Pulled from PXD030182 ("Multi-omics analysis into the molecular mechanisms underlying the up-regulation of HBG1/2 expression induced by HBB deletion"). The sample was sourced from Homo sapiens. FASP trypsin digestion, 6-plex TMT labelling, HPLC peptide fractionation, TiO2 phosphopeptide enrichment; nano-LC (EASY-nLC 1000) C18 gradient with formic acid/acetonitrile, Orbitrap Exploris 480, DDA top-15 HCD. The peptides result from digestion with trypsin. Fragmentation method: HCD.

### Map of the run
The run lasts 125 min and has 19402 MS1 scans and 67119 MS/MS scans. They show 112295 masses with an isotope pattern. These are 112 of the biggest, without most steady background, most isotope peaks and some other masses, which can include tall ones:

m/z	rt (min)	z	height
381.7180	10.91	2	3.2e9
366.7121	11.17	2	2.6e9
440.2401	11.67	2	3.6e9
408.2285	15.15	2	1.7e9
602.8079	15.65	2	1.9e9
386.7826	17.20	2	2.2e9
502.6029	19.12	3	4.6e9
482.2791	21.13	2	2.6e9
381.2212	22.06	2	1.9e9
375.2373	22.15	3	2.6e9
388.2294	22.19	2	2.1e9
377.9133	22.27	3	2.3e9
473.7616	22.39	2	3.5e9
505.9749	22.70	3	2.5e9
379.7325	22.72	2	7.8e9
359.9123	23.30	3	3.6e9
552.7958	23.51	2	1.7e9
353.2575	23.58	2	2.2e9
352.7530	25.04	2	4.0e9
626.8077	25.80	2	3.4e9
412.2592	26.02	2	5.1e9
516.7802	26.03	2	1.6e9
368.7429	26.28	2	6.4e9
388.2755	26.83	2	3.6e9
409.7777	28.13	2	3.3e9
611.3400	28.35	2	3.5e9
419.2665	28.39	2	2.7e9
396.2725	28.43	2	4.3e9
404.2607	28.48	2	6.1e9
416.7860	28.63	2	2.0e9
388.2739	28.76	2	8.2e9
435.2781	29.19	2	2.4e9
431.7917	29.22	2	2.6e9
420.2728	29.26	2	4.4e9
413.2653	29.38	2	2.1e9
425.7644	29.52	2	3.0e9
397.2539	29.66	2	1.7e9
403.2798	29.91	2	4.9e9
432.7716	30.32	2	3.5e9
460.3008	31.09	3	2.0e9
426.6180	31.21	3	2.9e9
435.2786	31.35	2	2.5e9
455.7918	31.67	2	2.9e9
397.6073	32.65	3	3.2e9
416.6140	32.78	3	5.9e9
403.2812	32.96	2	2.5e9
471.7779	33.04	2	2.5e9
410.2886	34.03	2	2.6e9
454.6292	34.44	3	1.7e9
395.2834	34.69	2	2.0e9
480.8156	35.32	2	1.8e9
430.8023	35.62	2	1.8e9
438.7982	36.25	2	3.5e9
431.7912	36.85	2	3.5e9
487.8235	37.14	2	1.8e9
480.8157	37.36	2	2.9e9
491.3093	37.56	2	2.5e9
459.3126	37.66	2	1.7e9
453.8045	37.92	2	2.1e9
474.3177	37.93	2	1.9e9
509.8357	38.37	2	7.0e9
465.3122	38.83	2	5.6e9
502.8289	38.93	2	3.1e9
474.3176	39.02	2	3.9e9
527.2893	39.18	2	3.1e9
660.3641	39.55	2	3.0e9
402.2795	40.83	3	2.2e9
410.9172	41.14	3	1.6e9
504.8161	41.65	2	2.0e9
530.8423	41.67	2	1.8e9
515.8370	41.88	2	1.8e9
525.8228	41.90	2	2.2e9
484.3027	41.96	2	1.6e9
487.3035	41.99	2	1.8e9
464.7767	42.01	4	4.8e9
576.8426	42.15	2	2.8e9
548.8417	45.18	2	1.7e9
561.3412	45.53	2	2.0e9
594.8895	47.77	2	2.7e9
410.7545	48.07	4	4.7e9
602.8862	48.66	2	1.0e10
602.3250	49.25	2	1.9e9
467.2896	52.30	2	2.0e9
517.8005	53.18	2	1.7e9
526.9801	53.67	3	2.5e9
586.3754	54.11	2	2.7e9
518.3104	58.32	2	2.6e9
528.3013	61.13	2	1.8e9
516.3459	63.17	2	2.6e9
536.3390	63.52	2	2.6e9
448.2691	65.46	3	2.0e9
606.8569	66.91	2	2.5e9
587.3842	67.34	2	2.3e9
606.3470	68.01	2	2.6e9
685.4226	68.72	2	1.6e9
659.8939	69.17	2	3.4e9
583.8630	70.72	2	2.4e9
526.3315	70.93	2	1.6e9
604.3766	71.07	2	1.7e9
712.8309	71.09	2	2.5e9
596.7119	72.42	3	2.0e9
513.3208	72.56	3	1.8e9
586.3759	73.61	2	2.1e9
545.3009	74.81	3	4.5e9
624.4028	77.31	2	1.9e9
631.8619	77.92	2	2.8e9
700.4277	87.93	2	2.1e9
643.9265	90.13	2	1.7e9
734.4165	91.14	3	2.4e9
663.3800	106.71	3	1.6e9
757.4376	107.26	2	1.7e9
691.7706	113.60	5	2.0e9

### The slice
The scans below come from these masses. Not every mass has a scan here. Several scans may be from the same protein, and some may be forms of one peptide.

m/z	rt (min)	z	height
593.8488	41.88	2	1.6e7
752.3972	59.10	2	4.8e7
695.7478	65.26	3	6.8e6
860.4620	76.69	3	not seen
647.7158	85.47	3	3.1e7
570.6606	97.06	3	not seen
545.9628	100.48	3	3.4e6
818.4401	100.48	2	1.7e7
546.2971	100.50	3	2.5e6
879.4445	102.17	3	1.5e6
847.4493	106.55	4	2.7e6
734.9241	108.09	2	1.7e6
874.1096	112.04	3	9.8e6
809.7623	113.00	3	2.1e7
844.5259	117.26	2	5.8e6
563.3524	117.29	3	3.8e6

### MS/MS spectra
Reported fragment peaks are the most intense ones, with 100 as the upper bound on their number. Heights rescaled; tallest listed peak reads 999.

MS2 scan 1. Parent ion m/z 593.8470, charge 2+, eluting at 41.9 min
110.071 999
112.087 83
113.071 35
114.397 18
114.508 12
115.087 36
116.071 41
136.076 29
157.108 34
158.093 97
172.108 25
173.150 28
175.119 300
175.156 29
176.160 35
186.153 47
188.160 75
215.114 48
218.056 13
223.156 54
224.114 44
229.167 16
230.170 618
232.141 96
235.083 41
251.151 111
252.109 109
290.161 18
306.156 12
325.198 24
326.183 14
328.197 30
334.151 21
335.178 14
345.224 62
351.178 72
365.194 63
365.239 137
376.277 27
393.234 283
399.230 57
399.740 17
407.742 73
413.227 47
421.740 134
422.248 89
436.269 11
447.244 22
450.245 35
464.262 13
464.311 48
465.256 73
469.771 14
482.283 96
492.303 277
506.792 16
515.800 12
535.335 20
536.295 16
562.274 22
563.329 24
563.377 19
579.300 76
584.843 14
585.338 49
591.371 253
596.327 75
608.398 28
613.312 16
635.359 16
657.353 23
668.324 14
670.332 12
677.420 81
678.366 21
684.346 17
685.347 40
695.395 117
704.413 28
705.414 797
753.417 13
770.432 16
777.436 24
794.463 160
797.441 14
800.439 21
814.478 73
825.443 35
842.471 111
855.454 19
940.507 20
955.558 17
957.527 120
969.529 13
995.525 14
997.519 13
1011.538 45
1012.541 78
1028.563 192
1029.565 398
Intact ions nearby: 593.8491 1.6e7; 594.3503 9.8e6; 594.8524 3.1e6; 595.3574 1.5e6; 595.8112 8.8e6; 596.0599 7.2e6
Call: (tmt)-YVVNHLGR
Match confidence: very strong, 99%
Source protein: NADH dehydrogenase [ubiquinone] 1 alpha subcomplex subunit 9, mitochondrial (NDUFA9, Q16795)
Marked peaks:
110.071  H immonium
705.414  b4
230.170  intact tag
175.119  y1
393.234  b1
492.303  b2
591.371  b3
794.463  y7
365.239  a1
421.740  b5^2+
695.395  y6
842.471  b5
251.151  internal-HL
252.109  internal-NH
158.093  y1-17
232.141  y2
482.283  y4
112.087  R-17 immonium
677.420  a4
579.300  y5-17
596.327  y5
814.478  a5
465.256  y4-17
351.178  internal-VNH
365.194  internal-NHL
345.224  y3
223.156  internal-HL-28
585.338  prec-17^2+
215.114  y2-17
464.311  a2
413.227  b5-17^2+
224.114  internal-NH-28
825.443  b5-17
450.245  internal-VVNH
157.108  y1-18
328.197  y3-17
136.076  Y immonium
777.436  y7-17
678.366  y6-17
563.377  a3
955.558  b6
506.792  b7^2+
469.771  b6-17^2+
584.843  prec-18^2+
464.262  internal-VNHL

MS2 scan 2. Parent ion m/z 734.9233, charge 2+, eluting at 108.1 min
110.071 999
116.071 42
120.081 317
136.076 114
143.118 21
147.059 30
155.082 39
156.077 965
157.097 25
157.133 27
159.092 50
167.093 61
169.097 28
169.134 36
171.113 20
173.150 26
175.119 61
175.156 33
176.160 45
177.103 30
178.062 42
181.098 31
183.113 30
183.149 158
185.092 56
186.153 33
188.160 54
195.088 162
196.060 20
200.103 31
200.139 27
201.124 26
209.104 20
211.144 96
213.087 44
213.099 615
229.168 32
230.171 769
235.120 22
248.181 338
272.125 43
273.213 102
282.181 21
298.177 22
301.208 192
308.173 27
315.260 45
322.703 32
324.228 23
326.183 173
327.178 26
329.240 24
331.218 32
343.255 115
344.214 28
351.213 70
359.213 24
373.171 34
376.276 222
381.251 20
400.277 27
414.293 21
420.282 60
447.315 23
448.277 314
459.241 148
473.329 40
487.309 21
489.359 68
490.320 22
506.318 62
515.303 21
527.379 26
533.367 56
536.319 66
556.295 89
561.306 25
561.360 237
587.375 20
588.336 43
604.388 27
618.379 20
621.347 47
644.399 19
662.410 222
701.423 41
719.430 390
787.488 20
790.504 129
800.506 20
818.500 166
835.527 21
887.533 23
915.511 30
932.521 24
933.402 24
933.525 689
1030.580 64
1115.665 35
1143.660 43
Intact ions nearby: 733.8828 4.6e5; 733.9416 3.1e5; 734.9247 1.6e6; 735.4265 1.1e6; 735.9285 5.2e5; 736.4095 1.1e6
Call: (tmt)-AFLTGVDPILGH
Match confidence: very strong, 99%
Source protein: Integrator complex subunit 5 (INTS5, Q6P9B9)
Marked peaks:
110.071  H immonium
156.077  y1
230.171  intact tag
933.525  b7
213.099  y2
719.430  b5
120.081  F immonium
448.277  b2
561.360  b3
662.410  b4
301.208  b1
326.183  y3
818.500  b6
195.088  y2-18
183.149  internal-PI-28
790.504  a6
273.213  a1
211.144  internal-PI
536.319  y5
1030.580  b8
420.282  a2
185.092  internal-DP-28
533.367  a3
213.087  internal-DP
272.125  internal-GVD
1143.660  b9
701.423  b5-18
1115.665  a9
373.171  internal-TGVD
915.511  b7-18
308.173  y3-18
157.097  internal-GV
324.228  internal-PIL
143.118  internal-LG-28
171.113  internal-LG
381.251  internal-PILG
644.399  b4-18

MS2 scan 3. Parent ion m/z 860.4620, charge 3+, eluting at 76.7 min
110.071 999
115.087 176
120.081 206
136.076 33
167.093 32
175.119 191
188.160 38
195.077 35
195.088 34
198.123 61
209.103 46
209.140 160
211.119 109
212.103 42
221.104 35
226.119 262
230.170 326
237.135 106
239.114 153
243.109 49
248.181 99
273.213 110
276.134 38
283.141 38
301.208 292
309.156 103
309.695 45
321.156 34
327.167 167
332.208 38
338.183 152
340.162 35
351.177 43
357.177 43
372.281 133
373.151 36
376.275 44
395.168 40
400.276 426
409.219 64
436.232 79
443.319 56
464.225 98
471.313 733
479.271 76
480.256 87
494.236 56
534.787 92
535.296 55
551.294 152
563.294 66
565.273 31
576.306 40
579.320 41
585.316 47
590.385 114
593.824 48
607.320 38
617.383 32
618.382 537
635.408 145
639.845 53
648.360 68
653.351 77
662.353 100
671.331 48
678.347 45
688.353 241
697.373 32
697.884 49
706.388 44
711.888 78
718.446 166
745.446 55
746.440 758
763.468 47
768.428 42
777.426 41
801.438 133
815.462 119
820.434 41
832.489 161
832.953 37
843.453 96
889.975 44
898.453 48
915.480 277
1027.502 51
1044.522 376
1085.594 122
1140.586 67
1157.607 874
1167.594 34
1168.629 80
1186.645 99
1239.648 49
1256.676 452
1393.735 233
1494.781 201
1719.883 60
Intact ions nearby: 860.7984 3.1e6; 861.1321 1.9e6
Call: (tmt)-AVAFQNPQTHVIENLHAAAYR
Match confidence: very strong, 99%
Source protein: Cytochrome b-c1 complex subunit 2, mitochondrial (UQCRC2, P22695)
Marked peaks:
110.071  H immonium
1157.607  y10
746.440  b5
471.313  b3
618.382  b4
1256.676  y11
400.276  b2
1044.522  y9
230.170  intact tag
301.208  b1
915.480  y8
226.119  internal-PQ
688.353  y6
1393.735  y12
120.081  F immonium
1494.781  y13
175.119  y1
327.167  internal-PQT
718.446  a5
209.140  internal-HV-28
239.114  internal-TH
338.183  y2
551.294  y5
372.281  a2
801.438  y7
1085.594  b8
590.385  a4
273.213  a1
211.119  internal-TH-28
237.135  internal-HV
309.156  internal-PQT-18
662.353  b10^2+
1186.645  b9
464.225  internal-PQTH
843.453  b6-17
480.256  y4
1168.629  b9-18
436.232  internal-NLHA
711.888  b11^2+
653.351  b10-18^2+
1140.586  y10-17
563.294  internal-PQTHV
409.219  y3
198.123  internal-PQ-28
1719.883  y15
494.236  internal-ENLH
443.319  a3
1027.502  y9-17
243.109  internal-QN
1239.648  y11-17
671.331  y6-17
898.453  y8-17
209.103  internal-HA
889.975  b14^2+
351.177  internal-HAAA
357.177  internal-IEN
768.428  b12^2+
212.103  internal-NP
276.134  internal-FQ
832.953  b13^2+
221.104  internal-TH-18
340.162  internal-QNP
321.156  y2-17
136.076  Y immonium
697.373  y12^2+

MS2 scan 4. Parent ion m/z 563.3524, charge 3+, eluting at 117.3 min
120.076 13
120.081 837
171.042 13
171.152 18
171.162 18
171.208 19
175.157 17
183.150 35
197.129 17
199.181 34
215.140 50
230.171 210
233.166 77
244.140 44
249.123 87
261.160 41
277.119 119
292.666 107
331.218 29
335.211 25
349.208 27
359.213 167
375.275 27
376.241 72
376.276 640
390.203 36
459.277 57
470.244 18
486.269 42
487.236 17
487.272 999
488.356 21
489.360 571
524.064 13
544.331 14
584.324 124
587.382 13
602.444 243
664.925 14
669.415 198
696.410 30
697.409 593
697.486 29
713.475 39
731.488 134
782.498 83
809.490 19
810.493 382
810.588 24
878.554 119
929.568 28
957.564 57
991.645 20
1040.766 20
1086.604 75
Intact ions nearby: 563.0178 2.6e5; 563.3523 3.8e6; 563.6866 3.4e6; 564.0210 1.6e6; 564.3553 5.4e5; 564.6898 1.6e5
Call: (tmt)-EQPLLFELLK(tmt)
Match confidence: very strong, 99%
Source protein: Integrator complex subunit 5 (INTS5, Q6P9B9)
Marked peaks:
487.272  b2
120.081  F immonium
376.276  y1
697.409  b4
489.360  y2
810.493  b5
602.444  y3
230.171  intact tag
669.415  a4
359.213  b1
731.488  y4
584.324  b3
277.119  internal-FE
878.554  y5
249.123  internal-FE-28
782.498  a5
233.166  internal-LF-28
1086.604  b7
957.564  b6
459.277  a2
261.160  internal-LF
713.475  y4-18
390.203  internal-LFE
331.218  a1
929.568  a6
991.645  y6
470.244  b2-17

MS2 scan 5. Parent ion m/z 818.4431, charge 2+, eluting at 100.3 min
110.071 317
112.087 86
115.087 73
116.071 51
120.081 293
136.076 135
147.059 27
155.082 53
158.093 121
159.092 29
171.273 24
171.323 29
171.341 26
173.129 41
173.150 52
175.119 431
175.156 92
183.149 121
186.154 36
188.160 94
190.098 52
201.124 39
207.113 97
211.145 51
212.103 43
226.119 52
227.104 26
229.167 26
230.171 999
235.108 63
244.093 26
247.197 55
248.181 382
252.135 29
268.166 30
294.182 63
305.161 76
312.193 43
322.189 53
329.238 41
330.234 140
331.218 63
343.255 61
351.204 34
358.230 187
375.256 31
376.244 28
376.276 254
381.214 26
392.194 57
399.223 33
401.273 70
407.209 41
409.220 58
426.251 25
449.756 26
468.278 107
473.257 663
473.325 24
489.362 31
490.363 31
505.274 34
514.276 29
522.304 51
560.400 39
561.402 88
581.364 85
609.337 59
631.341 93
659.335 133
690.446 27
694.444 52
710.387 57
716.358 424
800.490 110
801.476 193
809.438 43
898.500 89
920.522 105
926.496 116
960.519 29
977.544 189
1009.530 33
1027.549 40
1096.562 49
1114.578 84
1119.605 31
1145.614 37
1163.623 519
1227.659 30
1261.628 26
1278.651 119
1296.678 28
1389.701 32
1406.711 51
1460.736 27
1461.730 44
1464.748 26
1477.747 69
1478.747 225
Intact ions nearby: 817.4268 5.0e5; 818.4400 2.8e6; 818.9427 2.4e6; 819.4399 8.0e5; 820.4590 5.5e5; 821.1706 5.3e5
Call: (tmt)-QDWGPITSISFR
Match confidence: very strong, 99%
Source protein: WD repeat-containing protein 36 (WDR36, Q8NI36)
Marked peaks:
230.171  intact tag
473.257  b2
1163.623  y10
175.119  y1
716.358  b4
120.081  F immonium
977.544  y9
358.230  b1
330.234  a1
659.335  b3
183.149  internal-PI-28
158.093  y1-17
1278.651  y11
926.496  b6
920.522  y8
207.113  internal-SF-28
631.341  a3
898.500  a6
112.087  R-17 immonium
1114.578  b8
305.161  y2-17
294.182  internal-PIT-18
235.108  internal-SF
609.337  y5
409.220  y3
392.194  y3-17
710.387  y6
322.189  y2
155.082  internal-GP
522.304  y4
211.145  internal-PI
1096.562  b8-18
312.193  internal-PIT
809.438  prec-18^2+
173.129  internal-SI-28
1027.549  b7
201.124  internal-SI
1145.614  y10-18
505.274  y4-17
399.223  internal-PITS
1009.530  b7-18
268.166  internal-GPI
1227.659  b9
960.519  y9-17
159.092  W immonium
1296.678  b10-18
1261.628  y11-17

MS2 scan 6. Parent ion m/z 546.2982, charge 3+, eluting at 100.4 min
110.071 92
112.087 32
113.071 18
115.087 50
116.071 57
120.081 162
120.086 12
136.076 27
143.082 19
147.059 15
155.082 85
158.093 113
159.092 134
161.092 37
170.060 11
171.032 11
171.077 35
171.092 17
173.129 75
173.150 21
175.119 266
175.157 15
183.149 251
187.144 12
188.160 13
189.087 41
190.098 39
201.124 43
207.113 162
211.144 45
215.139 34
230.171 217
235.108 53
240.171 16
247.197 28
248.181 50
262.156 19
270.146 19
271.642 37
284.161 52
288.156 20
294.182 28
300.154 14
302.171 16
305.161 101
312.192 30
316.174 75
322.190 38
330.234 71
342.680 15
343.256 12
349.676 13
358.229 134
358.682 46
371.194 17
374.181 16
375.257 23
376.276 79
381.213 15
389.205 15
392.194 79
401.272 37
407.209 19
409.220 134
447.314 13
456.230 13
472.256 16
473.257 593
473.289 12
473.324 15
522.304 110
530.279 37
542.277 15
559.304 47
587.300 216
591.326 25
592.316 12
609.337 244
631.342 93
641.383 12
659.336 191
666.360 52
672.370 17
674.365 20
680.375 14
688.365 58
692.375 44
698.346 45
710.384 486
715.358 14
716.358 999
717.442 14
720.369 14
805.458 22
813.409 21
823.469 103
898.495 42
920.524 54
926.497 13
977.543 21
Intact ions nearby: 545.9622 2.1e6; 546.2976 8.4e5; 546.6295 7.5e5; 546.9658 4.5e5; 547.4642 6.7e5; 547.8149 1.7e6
Call: (tmt)-QDWGPITSISFR as its M+1 isotope
Match confidence: very strong, 99%
Source protein: WD repeat-containing protein 36 (WDR36, Q8NI36)
Marked peaks:
716.358  b4
473.257  b2
710.384  y6
175.119  y1
183.149  internal-PI-28
609.337  y5
230.171  intact tag
659.336  b3
120.081  F immonium
207.113  internal-SF-28
159.092  W immonium
358.229  b1
409.220  y3
158.093  y1-17
522.304  y4
823.469  y7
305.161  y2-17
631.342  a3
155.082  internal-GP
392.194  y3-17
173.129  internal-SI-28
330.234  a1
688.365  a4
920.524  y8
235.108  internal-SF
284.161  internal-ITS-18
211.144  internal-PI
698.346  b4-18
692.375  y6-18
201.124  internal-SI
898.495  a6
189.087  internal-TS
322.190  y2
161.092  internal-TS-28
171.077  internal-TS-18
215.139  internal-IT
112.087  R-17 immonium
312.192  internal-PIT
294.182  internal-PIT-18
591.326  y5-18
805.458  y7-18
813.409  b5
977.543  y9
288.156  internal-SIS
270.146  internal-SIS-18
302.171  internal-ITS
389.205  internal-TSIS
456.230  b2-17
926.497  b6
187.144  internal-IT-28
592.316  y5-17

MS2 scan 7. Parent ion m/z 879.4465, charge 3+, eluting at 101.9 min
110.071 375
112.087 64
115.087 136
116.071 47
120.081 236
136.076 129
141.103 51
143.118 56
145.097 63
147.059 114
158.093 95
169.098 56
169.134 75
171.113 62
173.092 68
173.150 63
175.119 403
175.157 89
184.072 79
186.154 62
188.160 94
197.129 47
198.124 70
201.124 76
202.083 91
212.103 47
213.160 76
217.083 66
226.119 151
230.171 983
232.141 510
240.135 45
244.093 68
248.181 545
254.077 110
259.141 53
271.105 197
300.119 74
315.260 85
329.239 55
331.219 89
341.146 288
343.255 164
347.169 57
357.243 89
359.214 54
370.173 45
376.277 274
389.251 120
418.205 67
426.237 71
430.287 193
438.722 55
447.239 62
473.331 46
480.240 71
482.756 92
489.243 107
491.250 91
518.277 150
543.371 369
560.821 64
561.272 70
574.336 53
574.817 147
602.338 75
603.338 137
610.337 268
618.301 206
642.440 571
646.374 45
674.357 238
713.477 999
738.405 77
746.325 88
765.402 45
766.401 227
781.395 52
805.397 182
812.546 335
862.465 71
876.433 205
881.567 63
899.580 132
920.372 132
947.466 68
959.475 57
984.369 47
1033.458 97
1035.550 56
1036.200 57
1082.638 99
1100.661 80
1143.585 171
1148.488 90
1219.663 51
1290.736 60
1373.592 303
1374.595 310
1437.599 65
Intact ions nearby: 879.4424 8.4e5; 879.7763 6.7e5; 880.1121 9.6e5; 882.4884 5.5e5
Call: [+229.1629]-LSLVAVSNSVPQDIC[+71.0371]C[+71.0371]M[+15.9949]AADGR
Match confidence: strong, 90%
Source protein: WD repeat-containing protein 36 (WDR36, Q8NI36)
Marked peaks:
713.477  b5
230.171  intact tag
642.440  b4
232.141  y2
175.119  y1
543.371  b3
812.546  b6
1374.595  y12-64 13C
1373.592  y12-64
341.146  internal-PQD
430.287  b2
343.255  b1
899.580  b7
920.372  y8-64
489.243  y5
1082.638  b9-18
1033.458  y9-64
158.093  y1-17
1148.488  y10-64
746.325  y7-64
315.260  a1
1100.661  b9
244.093  internal-ADG
418.205  y4
1437.599  y12
112.087  R-17 immonium
881.567  b7-18
347.169  y3
984.369  y8

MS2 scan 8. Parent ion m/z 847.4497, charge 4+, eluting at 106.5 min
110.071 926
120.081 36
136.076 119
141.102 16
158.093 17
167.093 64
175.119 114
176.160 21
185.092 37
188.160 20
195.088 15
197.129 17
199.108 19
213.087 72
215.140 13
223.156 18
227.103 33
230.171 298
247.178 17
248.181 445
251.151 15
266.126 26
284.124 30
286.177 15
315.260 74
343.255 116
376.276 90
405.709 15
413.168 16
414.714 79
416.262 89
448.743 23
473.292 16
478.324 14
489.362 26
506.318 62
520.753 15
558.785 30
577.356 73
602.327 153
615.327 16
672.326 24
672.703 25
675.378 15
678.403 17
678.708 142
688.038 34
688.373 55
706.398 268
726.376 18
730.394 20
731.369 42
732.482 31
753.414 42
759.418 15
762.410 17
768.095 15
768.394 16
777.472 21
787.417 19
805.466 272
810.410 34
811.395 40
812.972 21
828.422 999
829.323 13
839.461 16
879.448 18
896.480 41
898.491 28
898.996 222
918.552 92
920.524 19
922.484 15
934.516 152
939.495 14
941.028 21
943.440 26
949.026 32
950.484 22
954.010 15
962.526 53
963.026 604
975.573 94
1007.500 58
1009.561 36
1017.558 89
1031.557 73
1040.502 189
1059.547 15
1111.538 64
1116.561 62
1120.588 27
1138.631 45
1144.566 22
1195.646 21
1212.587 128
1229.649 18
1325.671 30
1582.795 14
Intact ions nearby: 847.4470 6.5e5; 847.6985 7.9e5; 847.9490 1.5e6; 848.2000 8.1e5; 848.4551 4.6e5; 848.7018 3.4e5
Call: (tmt)-ARIYAEVLGYGLSGDAGHITAPDPEGEGALR as its M+2 isotope
Match confidence: strong, 90%
Source protein: 3-oxoacyl-[acyl-carrier-protein] synthase, mitochondrial (OXSM, Q9NWU1)
Marked peaks:
828.422  y8
110.071  H immonium
230.171  intact tag
1040.502  y10
602.327  y6
1212.587  y12
136.076  Y immonium
175.119  y1
416.262  y4
414.714  y8^2+
1111.538  y11
731.369  y7
811.395  y8-17
810.410  y8-18
1325.671  y13
284.124  internal-APD
266.126  internal-AGH
943.440  y9
158.093  y1-17
413.168  internal-PEGE
286.177  internal-ITA
405.709  y8-18^2+
520.753  y10^2+

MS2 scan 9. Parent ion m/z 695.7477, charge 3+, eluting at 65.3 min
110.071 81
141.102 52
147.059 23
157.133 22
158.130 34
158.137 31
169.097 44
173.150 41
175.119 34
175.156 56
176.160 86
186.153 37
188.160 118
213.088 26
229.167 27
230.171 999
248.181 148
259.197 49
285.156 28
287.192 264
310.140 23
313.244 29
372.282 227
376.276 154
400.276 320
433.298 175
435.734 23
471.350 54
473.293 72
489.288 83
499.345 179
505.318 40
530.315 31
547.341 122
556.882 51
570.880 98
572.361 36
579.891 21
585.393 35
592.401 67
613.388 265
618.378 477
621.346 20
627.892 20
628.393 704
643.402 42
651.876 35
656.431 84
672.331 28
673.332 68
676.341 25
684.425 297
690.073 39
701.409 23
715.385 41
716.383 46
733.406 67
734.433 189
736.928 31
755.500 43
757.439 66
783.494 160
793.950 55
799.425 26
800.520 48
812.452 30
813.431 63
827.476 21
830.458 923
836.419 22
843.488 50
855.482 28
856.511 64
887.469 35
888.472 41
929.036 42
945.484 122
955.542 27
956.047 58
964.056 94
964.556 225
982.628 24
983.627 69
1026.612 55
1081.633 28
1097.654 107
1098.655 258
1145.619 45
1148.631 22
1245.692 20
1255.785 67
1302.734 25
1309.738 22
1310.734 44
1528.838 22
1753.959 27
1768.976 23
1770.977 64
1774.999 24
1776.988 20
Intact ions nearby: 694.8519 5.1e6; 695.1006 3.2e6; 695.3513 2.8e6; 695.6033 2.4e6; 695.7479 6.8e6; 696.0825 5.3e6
Call: (tmt)-GIVNAVK(tmt)DPDANGK(tmt)
Match confidence: very strong, 99%
Source protein: NADH dehydrogenase [ubiquinone] 1 alpha subcomplex subunit 9, mitochondrial (NDUFA9, Q16795)
Marked peaks:
230.171  intact tag
830.458  y6
628.393  b8^2+
618.378  y4
400.276  b2
684.425  b5
613.388  b4
287.192  b1
372.282  a2
734.433  b10^2+
499.345  b3
433.298  y2
783.494  b6
376.276  y1
945.484  y7
547.341  y3
570.880  b7^2+
656.431  a5
473.293  internal-K(tmt)D
733.406  y5
1255.785  b8
813.431  y6-17
793.950  y11^2+
471.350  a3
843.488  y12^2+
259.197  a1
716.383  y5-17
755.500  a6
643.402  internal-AVK(tmt)D
690.073  prec-17^3+
572.361  internal-VK(tmt)D
585.393  a4
651.876  y8^2+
736.928  y10^2+
530.315  y3-17
812.452  y6-18
285.156  internal-VNA
855.482  b13^2+
213.088  internal-DP
1302.734  y8
701.409  y9^2+

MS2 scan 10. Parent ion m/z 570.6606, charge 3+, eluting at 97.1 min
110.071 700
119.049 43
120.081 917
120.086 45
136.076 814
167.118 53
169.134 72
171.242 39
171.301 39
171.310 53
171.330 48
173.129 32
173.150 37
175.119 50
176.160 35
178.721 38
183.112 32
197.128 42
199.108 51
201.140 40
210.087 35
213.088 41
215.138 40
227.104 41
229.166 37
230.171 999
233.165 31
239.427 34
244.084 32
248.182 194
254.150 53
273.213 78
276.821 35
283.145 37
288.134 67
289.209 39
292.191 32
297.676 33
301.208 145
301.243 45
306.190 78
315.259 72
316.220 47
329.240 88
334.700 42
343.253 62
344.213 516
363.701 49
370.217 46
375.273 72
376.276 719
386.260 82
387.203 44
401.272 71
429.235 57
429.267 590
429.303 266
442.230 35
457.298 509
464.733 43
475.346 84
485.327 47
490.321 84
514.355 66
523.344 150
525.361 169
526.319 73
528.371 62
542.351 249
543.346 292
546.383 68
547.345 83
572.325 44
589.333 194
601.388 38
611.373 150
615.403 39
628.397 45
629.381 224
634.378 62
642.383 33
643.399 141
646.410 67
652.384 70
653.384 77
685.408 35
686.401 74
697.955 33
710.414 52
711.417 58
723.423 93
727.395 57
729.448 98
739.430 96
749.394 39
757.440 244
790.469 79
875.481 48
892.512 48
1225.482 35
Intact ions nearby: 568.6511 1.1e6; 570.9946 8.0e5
Call: not identified

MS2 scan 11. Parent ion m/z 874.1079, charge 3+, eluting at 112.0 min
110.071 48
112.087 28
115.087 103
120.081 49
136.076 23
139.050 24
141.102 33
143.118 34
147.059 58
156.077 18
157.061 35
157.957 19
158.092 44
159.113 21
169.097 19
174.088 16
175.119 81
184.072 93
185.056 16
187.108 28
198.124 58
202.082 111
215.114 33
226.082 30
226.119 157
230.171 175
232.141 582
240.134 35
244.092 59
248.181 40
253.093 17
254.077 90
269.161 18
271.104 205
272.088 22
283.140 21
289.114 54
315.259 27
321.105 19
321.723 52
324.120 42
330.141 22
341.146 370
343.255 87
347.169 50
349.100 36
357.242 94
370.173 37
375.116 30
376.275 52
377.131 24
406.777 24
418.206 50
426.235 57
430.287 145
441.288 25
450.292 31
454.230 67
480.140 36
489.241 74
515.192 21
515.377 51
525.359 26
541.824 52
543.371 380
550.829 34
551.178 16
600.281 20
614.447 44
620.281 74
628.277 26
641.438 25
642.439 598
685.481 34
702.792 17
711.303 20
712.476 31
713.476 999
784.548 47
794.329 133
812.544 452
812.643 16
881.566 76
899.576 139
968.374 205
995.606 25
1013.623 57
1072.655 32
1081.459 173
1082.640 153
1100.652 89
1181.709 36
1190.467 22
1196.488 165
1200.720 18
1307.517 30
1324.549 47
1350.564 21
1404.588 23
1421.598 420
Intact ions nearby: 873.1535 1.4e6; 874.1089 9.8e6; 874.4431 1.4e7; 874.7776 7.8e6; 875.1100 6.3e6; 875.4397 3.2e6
Against scan 7, this peptide measures about 16.02 Da lighter. Shared peaks include that scan's b6, b7, b9, y1, y2, y3, y4 and y5. Moved by the same mass: scan 7's y8 to 968.374, y12 to 1421.598.
Call: [+229.1629]-LSLVAVSNSVPQDIC[+71.0371]C[+71.0371]MAADGR
Match confidence: strong, 90%
Source protein: WD repeat-containing protein 36 (WDR36, Q8NI36)
Marked peaks:
713.476  b5
642.439  b4
232.141  y2
812.544  b6
1421.598  y12
543.371  b3
341.146  internal-PQD
271.104  internal-SNS-18
968.374  y8
230.171  intact tag
1081.459  y9
1196.488  y10
226.119  internal-PQ
1082.640  b9-18
430.287  b2
899.576  b7
794.329  y7
202.082  internal-SN
184.072  internal-SN-18
1100.652  b9
343.255  b1
175.119  y1
881.566  b7-18
620.281  y6
489.241  y5
454.230  internal-PQDI
244.092  internal-QD
198.124  internal-PQ-28
1013.623  b8
289.114  internal-SNS
515.377  a3
347.169  y3
418.206  y4
784.548  a6
1324.549  y11
614.447  a4
158.092  y1-17
1181.709  b10-18
349.100  internal-C[+71.0371]C[+71.0371]
480.140  internal-C[+71.0371]C[+71.0371]M
685.481  a5
215.114  y2-17
1072.655  a9
1307.517  y11-17
112.087  R-17 immonium
187.108  internal-VS
315.259  a1
525.359  b3-18
628.277  internal-PQDIC[+71.0371]
995.606  b8-18
377.131  internal-C[+71.0371]MA
330.141  y3-17
159.113  internal-VS-28
711.303  y12^2+
169.097  internal-VS-18
321.105  internal-C[+71.0371]C[+71.0371]-28
702.792  y12-17^2+
174.088  y3^2+
551.178  internal-C[+71.0371]C[+71.0371]MA

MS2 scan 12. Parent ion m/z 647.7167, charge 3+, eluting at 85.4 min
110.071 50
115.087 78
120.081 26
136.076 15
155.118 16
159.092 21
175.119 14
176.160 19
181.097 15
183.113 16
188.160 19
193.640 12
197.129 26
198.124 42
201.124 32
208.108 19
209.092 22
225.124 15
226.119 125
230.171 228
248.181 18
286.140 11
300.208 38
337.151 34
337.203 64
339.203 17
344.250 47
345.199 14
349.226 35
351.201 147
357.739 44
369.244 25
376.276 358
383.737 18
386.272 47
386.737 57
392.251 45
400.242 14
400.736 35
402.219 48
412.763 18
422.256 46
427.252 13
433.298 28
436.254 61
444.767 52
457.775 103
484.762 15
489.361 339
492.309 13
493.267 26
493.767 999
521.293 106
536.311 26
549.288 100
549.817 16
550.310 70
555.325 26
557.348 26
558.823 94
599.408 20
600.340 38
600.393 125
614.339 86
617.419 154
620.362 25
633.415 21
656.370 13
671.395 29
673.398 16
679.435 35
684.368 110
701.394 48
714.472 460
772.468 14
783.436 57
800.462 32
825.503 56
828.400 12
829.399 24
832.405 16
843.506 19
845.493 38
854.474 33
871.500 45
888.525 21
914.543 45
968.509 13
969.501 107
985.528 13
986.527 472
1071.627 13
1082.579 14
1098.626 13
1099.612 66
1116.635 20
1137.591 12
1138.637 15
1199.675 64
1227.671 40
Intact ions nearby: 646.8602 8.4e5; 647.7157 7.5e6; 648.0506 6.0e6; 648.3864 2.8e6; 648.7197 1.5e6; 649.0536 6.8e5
Call: (tmt)-RWEVADLQPQLK(tmt)
Match confidence: very strong, 99%
Source protein: Cytochrome b-c1 complex subunit 2, mitochondrial (UQCRC2, P22695)
Marked peaks:
493.767  b6^2+
986.527  b6
714.472  y4
376.276  y1
489.361  y2
230.171  intact tag
617.419  y3
351.201  b3^2+
226.119  internal-QP
600.393  y3-17
684.368  b3-17
969.501  b6-17
614.339  b8^2+
550.310  b7^2+
1099.612  b7
1199.675  a8
436.254  b5^2+
783.436  b11^2+
825.503  y5-17
701.394  b3
386.272  b1
871.500  b5
357.739  y4^2+
198.124  internal-QP-28
1227.671  b8
349.226  y4-17^2+
400.736  b4^2+
854.474  b5-17
800.462  b4
555.325  b2-17
159.092  W immonium
599.408  y3-18
843.506  a5
339.203  internal-LQP
673.398  a3
484.762  b6-18^2+
1082.579  b7-17
772.468  a4
427.252  b5-18^2+
968.509  b6-18
193.640  b1^2+
286.140  internal-VAD

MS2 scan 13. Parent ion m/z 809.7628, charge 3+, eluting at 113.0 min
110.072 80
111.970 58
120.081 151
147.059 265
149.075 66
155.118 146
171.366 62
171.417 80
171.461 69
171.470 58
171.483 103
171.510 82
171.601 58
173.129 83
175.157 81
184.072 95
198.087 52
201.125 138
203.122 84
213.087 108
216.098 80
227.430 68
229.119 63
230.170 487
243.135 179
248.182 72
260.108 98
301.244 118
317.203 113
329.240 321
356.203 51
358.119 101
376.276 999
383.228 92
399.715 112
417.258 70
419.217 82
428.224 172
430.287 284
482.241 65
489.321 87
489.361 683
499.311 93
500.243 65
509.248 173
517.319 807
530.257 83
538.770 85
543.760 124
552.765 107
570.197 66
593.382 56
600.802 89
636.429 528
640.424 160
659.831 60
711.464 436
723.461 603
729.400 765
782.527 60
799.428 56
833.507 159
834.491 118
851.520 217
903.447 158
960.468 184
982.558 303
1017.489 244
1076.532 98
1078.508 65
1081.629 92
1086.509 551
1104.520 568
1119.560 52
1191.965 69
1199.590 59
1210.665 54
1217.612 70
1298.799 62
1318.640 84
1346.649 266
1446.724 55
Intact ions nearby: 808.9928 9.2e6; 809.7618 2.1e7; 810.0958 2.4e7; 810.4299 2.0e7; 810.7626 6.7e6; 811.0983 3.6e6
Call: [+229.1629]-SLSPDC[+71.0371]GGSIEVMQSFLK[+229.1629]
Match confidence: strong, 90%
Source protein: WD repeat-containing protein 36 (WDR36, Q8NI36)
Marked peaks:
376.276  y1
517.319  b3
729.400  b5
489.361  y2
723.461  y4
1104.520  b9
1086.509  b9-18
636.429  y3
230.170  intact tag
982.558  y6
430.287  b2
1346.649  b11
1017.489  b8
851.520  y5
960.468  b7
243.135  internal-IE
833.507  y5-18
903.447  b6
120.081  F immonium
201.125  internal-LS
834.491  y5-17
317.203  b1
213.087  internal-PD
260.108  internal-MQ
1076.532  a9
499.311  b3-18
1081.629  y7
489.321  a3
173.129  internal-LS-28
216.098  internal-QS
1217.612  b10
417.258  y5-18^2+
229.119  internal-EV
1199.590  b10-18
1210.665  y8
198.087  internal-QS-18

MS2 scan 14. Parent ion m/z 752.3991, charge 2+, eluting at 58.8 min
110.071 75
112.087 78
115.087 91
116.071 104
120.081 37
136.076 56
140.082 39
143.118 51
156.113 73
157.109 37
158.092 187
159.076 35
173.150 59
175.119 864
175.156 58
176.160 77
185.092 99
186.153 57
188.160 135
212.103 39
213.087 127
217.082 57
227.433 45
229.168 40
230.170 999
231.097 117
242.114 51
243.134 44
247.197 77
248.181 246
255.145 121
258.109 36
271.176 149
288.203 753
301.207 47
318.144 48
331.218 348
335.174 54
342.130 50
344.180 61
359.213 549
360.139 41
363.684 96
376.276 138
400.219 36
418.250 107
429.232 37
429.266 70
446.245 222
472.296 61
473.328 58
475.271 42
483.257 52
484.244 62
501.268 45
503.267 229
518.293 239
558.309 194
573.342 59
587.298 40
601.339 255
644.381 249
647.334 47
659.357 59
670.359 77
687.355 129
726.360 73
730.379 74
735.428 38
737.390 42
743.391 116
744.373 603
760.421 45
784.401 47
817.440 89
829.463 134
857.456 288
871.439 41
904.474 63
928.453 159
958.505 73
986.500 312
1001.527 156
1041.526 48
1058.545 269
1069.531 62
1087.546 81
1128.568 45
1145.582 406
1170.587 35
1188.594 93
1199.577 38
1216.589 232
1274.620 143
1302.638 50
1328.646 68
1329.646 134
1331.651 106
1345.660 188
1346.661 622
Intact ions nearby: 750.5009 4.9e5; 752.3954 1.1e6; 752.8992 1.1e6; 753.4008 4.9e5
Call: (tmt)-ESGPSGIETELR
Match confidence: very strong, 99%
Source protein: WD repeat-containing protein 36 (WDR36, Q8NI36)
Marked peaks:
230.170  intact tag
175.119  y1
288.203  y2
744.373  b6
359.213  b1
1145.582  y11
331.218  a1
986.500  b8
857.456  b7
1058.545  y10
518.293  y4
1216.589  b10
503.267  b3
446.245  b2
158.092  y1-17
1001.527  y9
271.176  y2-17
829.463  a7
687.355  b5
213.087  internal-ET-18
231.097  internal-ET
743.391  prec-18^2+
418.250  a2
185.092  internal-PS
1188.594  a10
817.440  y7
1087.546  b9
112.087  R-17 immonium
726.360  b6-18
958.505  a8
904.474  y8
484.244  internal-PSGIE
1069.531  b9-18
344.180  internal-IET
659.357  a5
242.114  internal-SGP
342.130  internal-ETE-18
1041.526  y10-17
647.334  y5
501.268  y9^2+
760.421  y6
243.134  internal-IE
475.271  a3
360.139  internal-ETE
157.109  y1-18
400.219  y3-17

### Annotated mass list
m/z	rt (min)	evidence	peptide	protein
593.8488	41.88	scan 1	(tmt)-YVVNHLGR	NDUFA9
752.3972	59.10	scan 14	(tmt)-ESGPSGIETELR	WDR36
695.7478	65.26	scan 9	(tmt)-GIVNAVK(tmt)DPDANGK(tmt)	NDUFA9
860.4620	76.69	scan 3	(tmt)-AVAFQNPQTHVIENLHAAAYR	UQCRC2
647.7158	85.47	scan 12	(tmt)-RWEVADLQPQLK(tmt)	UQCRC2
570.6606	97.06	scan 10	unknown	-
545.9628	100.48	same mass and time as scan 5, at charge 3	(tmt)-QDWGPITSISFR	WDR36
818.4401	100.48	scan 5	(tmt)-QDWGPITSISFR	WDR36
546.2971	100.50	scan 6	(tmt)-QDWGPITSISFR as its M+1 isotope	WDR36
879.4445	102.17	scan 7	[+229.1629]-LSLVAVSNSVPQDIC[+71.0371]C[+71.0371]M[+15.9949]AADGR	WDR36
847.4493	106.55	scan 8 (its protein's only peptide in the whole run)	(tmt)-ARIYAEVLGYGLSGDAGHITAPDPEGEGALR as its M+2 isotope	OXSM (rests on one peptide)
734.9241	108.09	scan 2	(tmt)-AFLTGVDPILGH	INTS5
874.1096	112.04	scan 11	[+229.1629]-LSLVAVSNSVPQDIC[+71.0371]C[+71.0371]MAADGR	WDR36
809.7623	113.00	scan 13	[+229.1629]-SLSPDC[+71.0371]GGSIEVMQSFLK[+229.1629]	WDR36
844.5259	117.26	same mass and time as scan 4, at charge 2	(tmt)-EQPLLFELLK(tmt)	INTS5
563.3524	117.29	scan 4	(tmt)-EQPLLFELLK(tmt)	INTS5

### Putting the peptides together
- Scans 1 and 9: 2 peptides of NADH dehydrogenase [ubiquinone] 1 alpha subcomplex subunit 9, mitochondrial (NDUFA9, Q16795). These scans cover residues 68-75 and 248-261 of its 377 residues.
- Scans 2 and 4: 2 peptides of Integrator complex subunit 5 (INTS5, Q6P9B9). These scans cover residues 37-48 and 853-862 of its 1019 residues.
- Scans 3 and 12: 2 peptides of Cytochrome b-c1 complex subunit 2, mitochondrial (UQCRC2, P22695). These scans cover residues 148-159 and 163-183 of its 453 residues.
- Scans 5, 6, 7, 11, 13 and 14: 4 peptides of WD repeat-containing protein 36 (WDR36, Q8NI36). These scans cover residues 58-79, 231-242 and 793-822 of its 895 residues.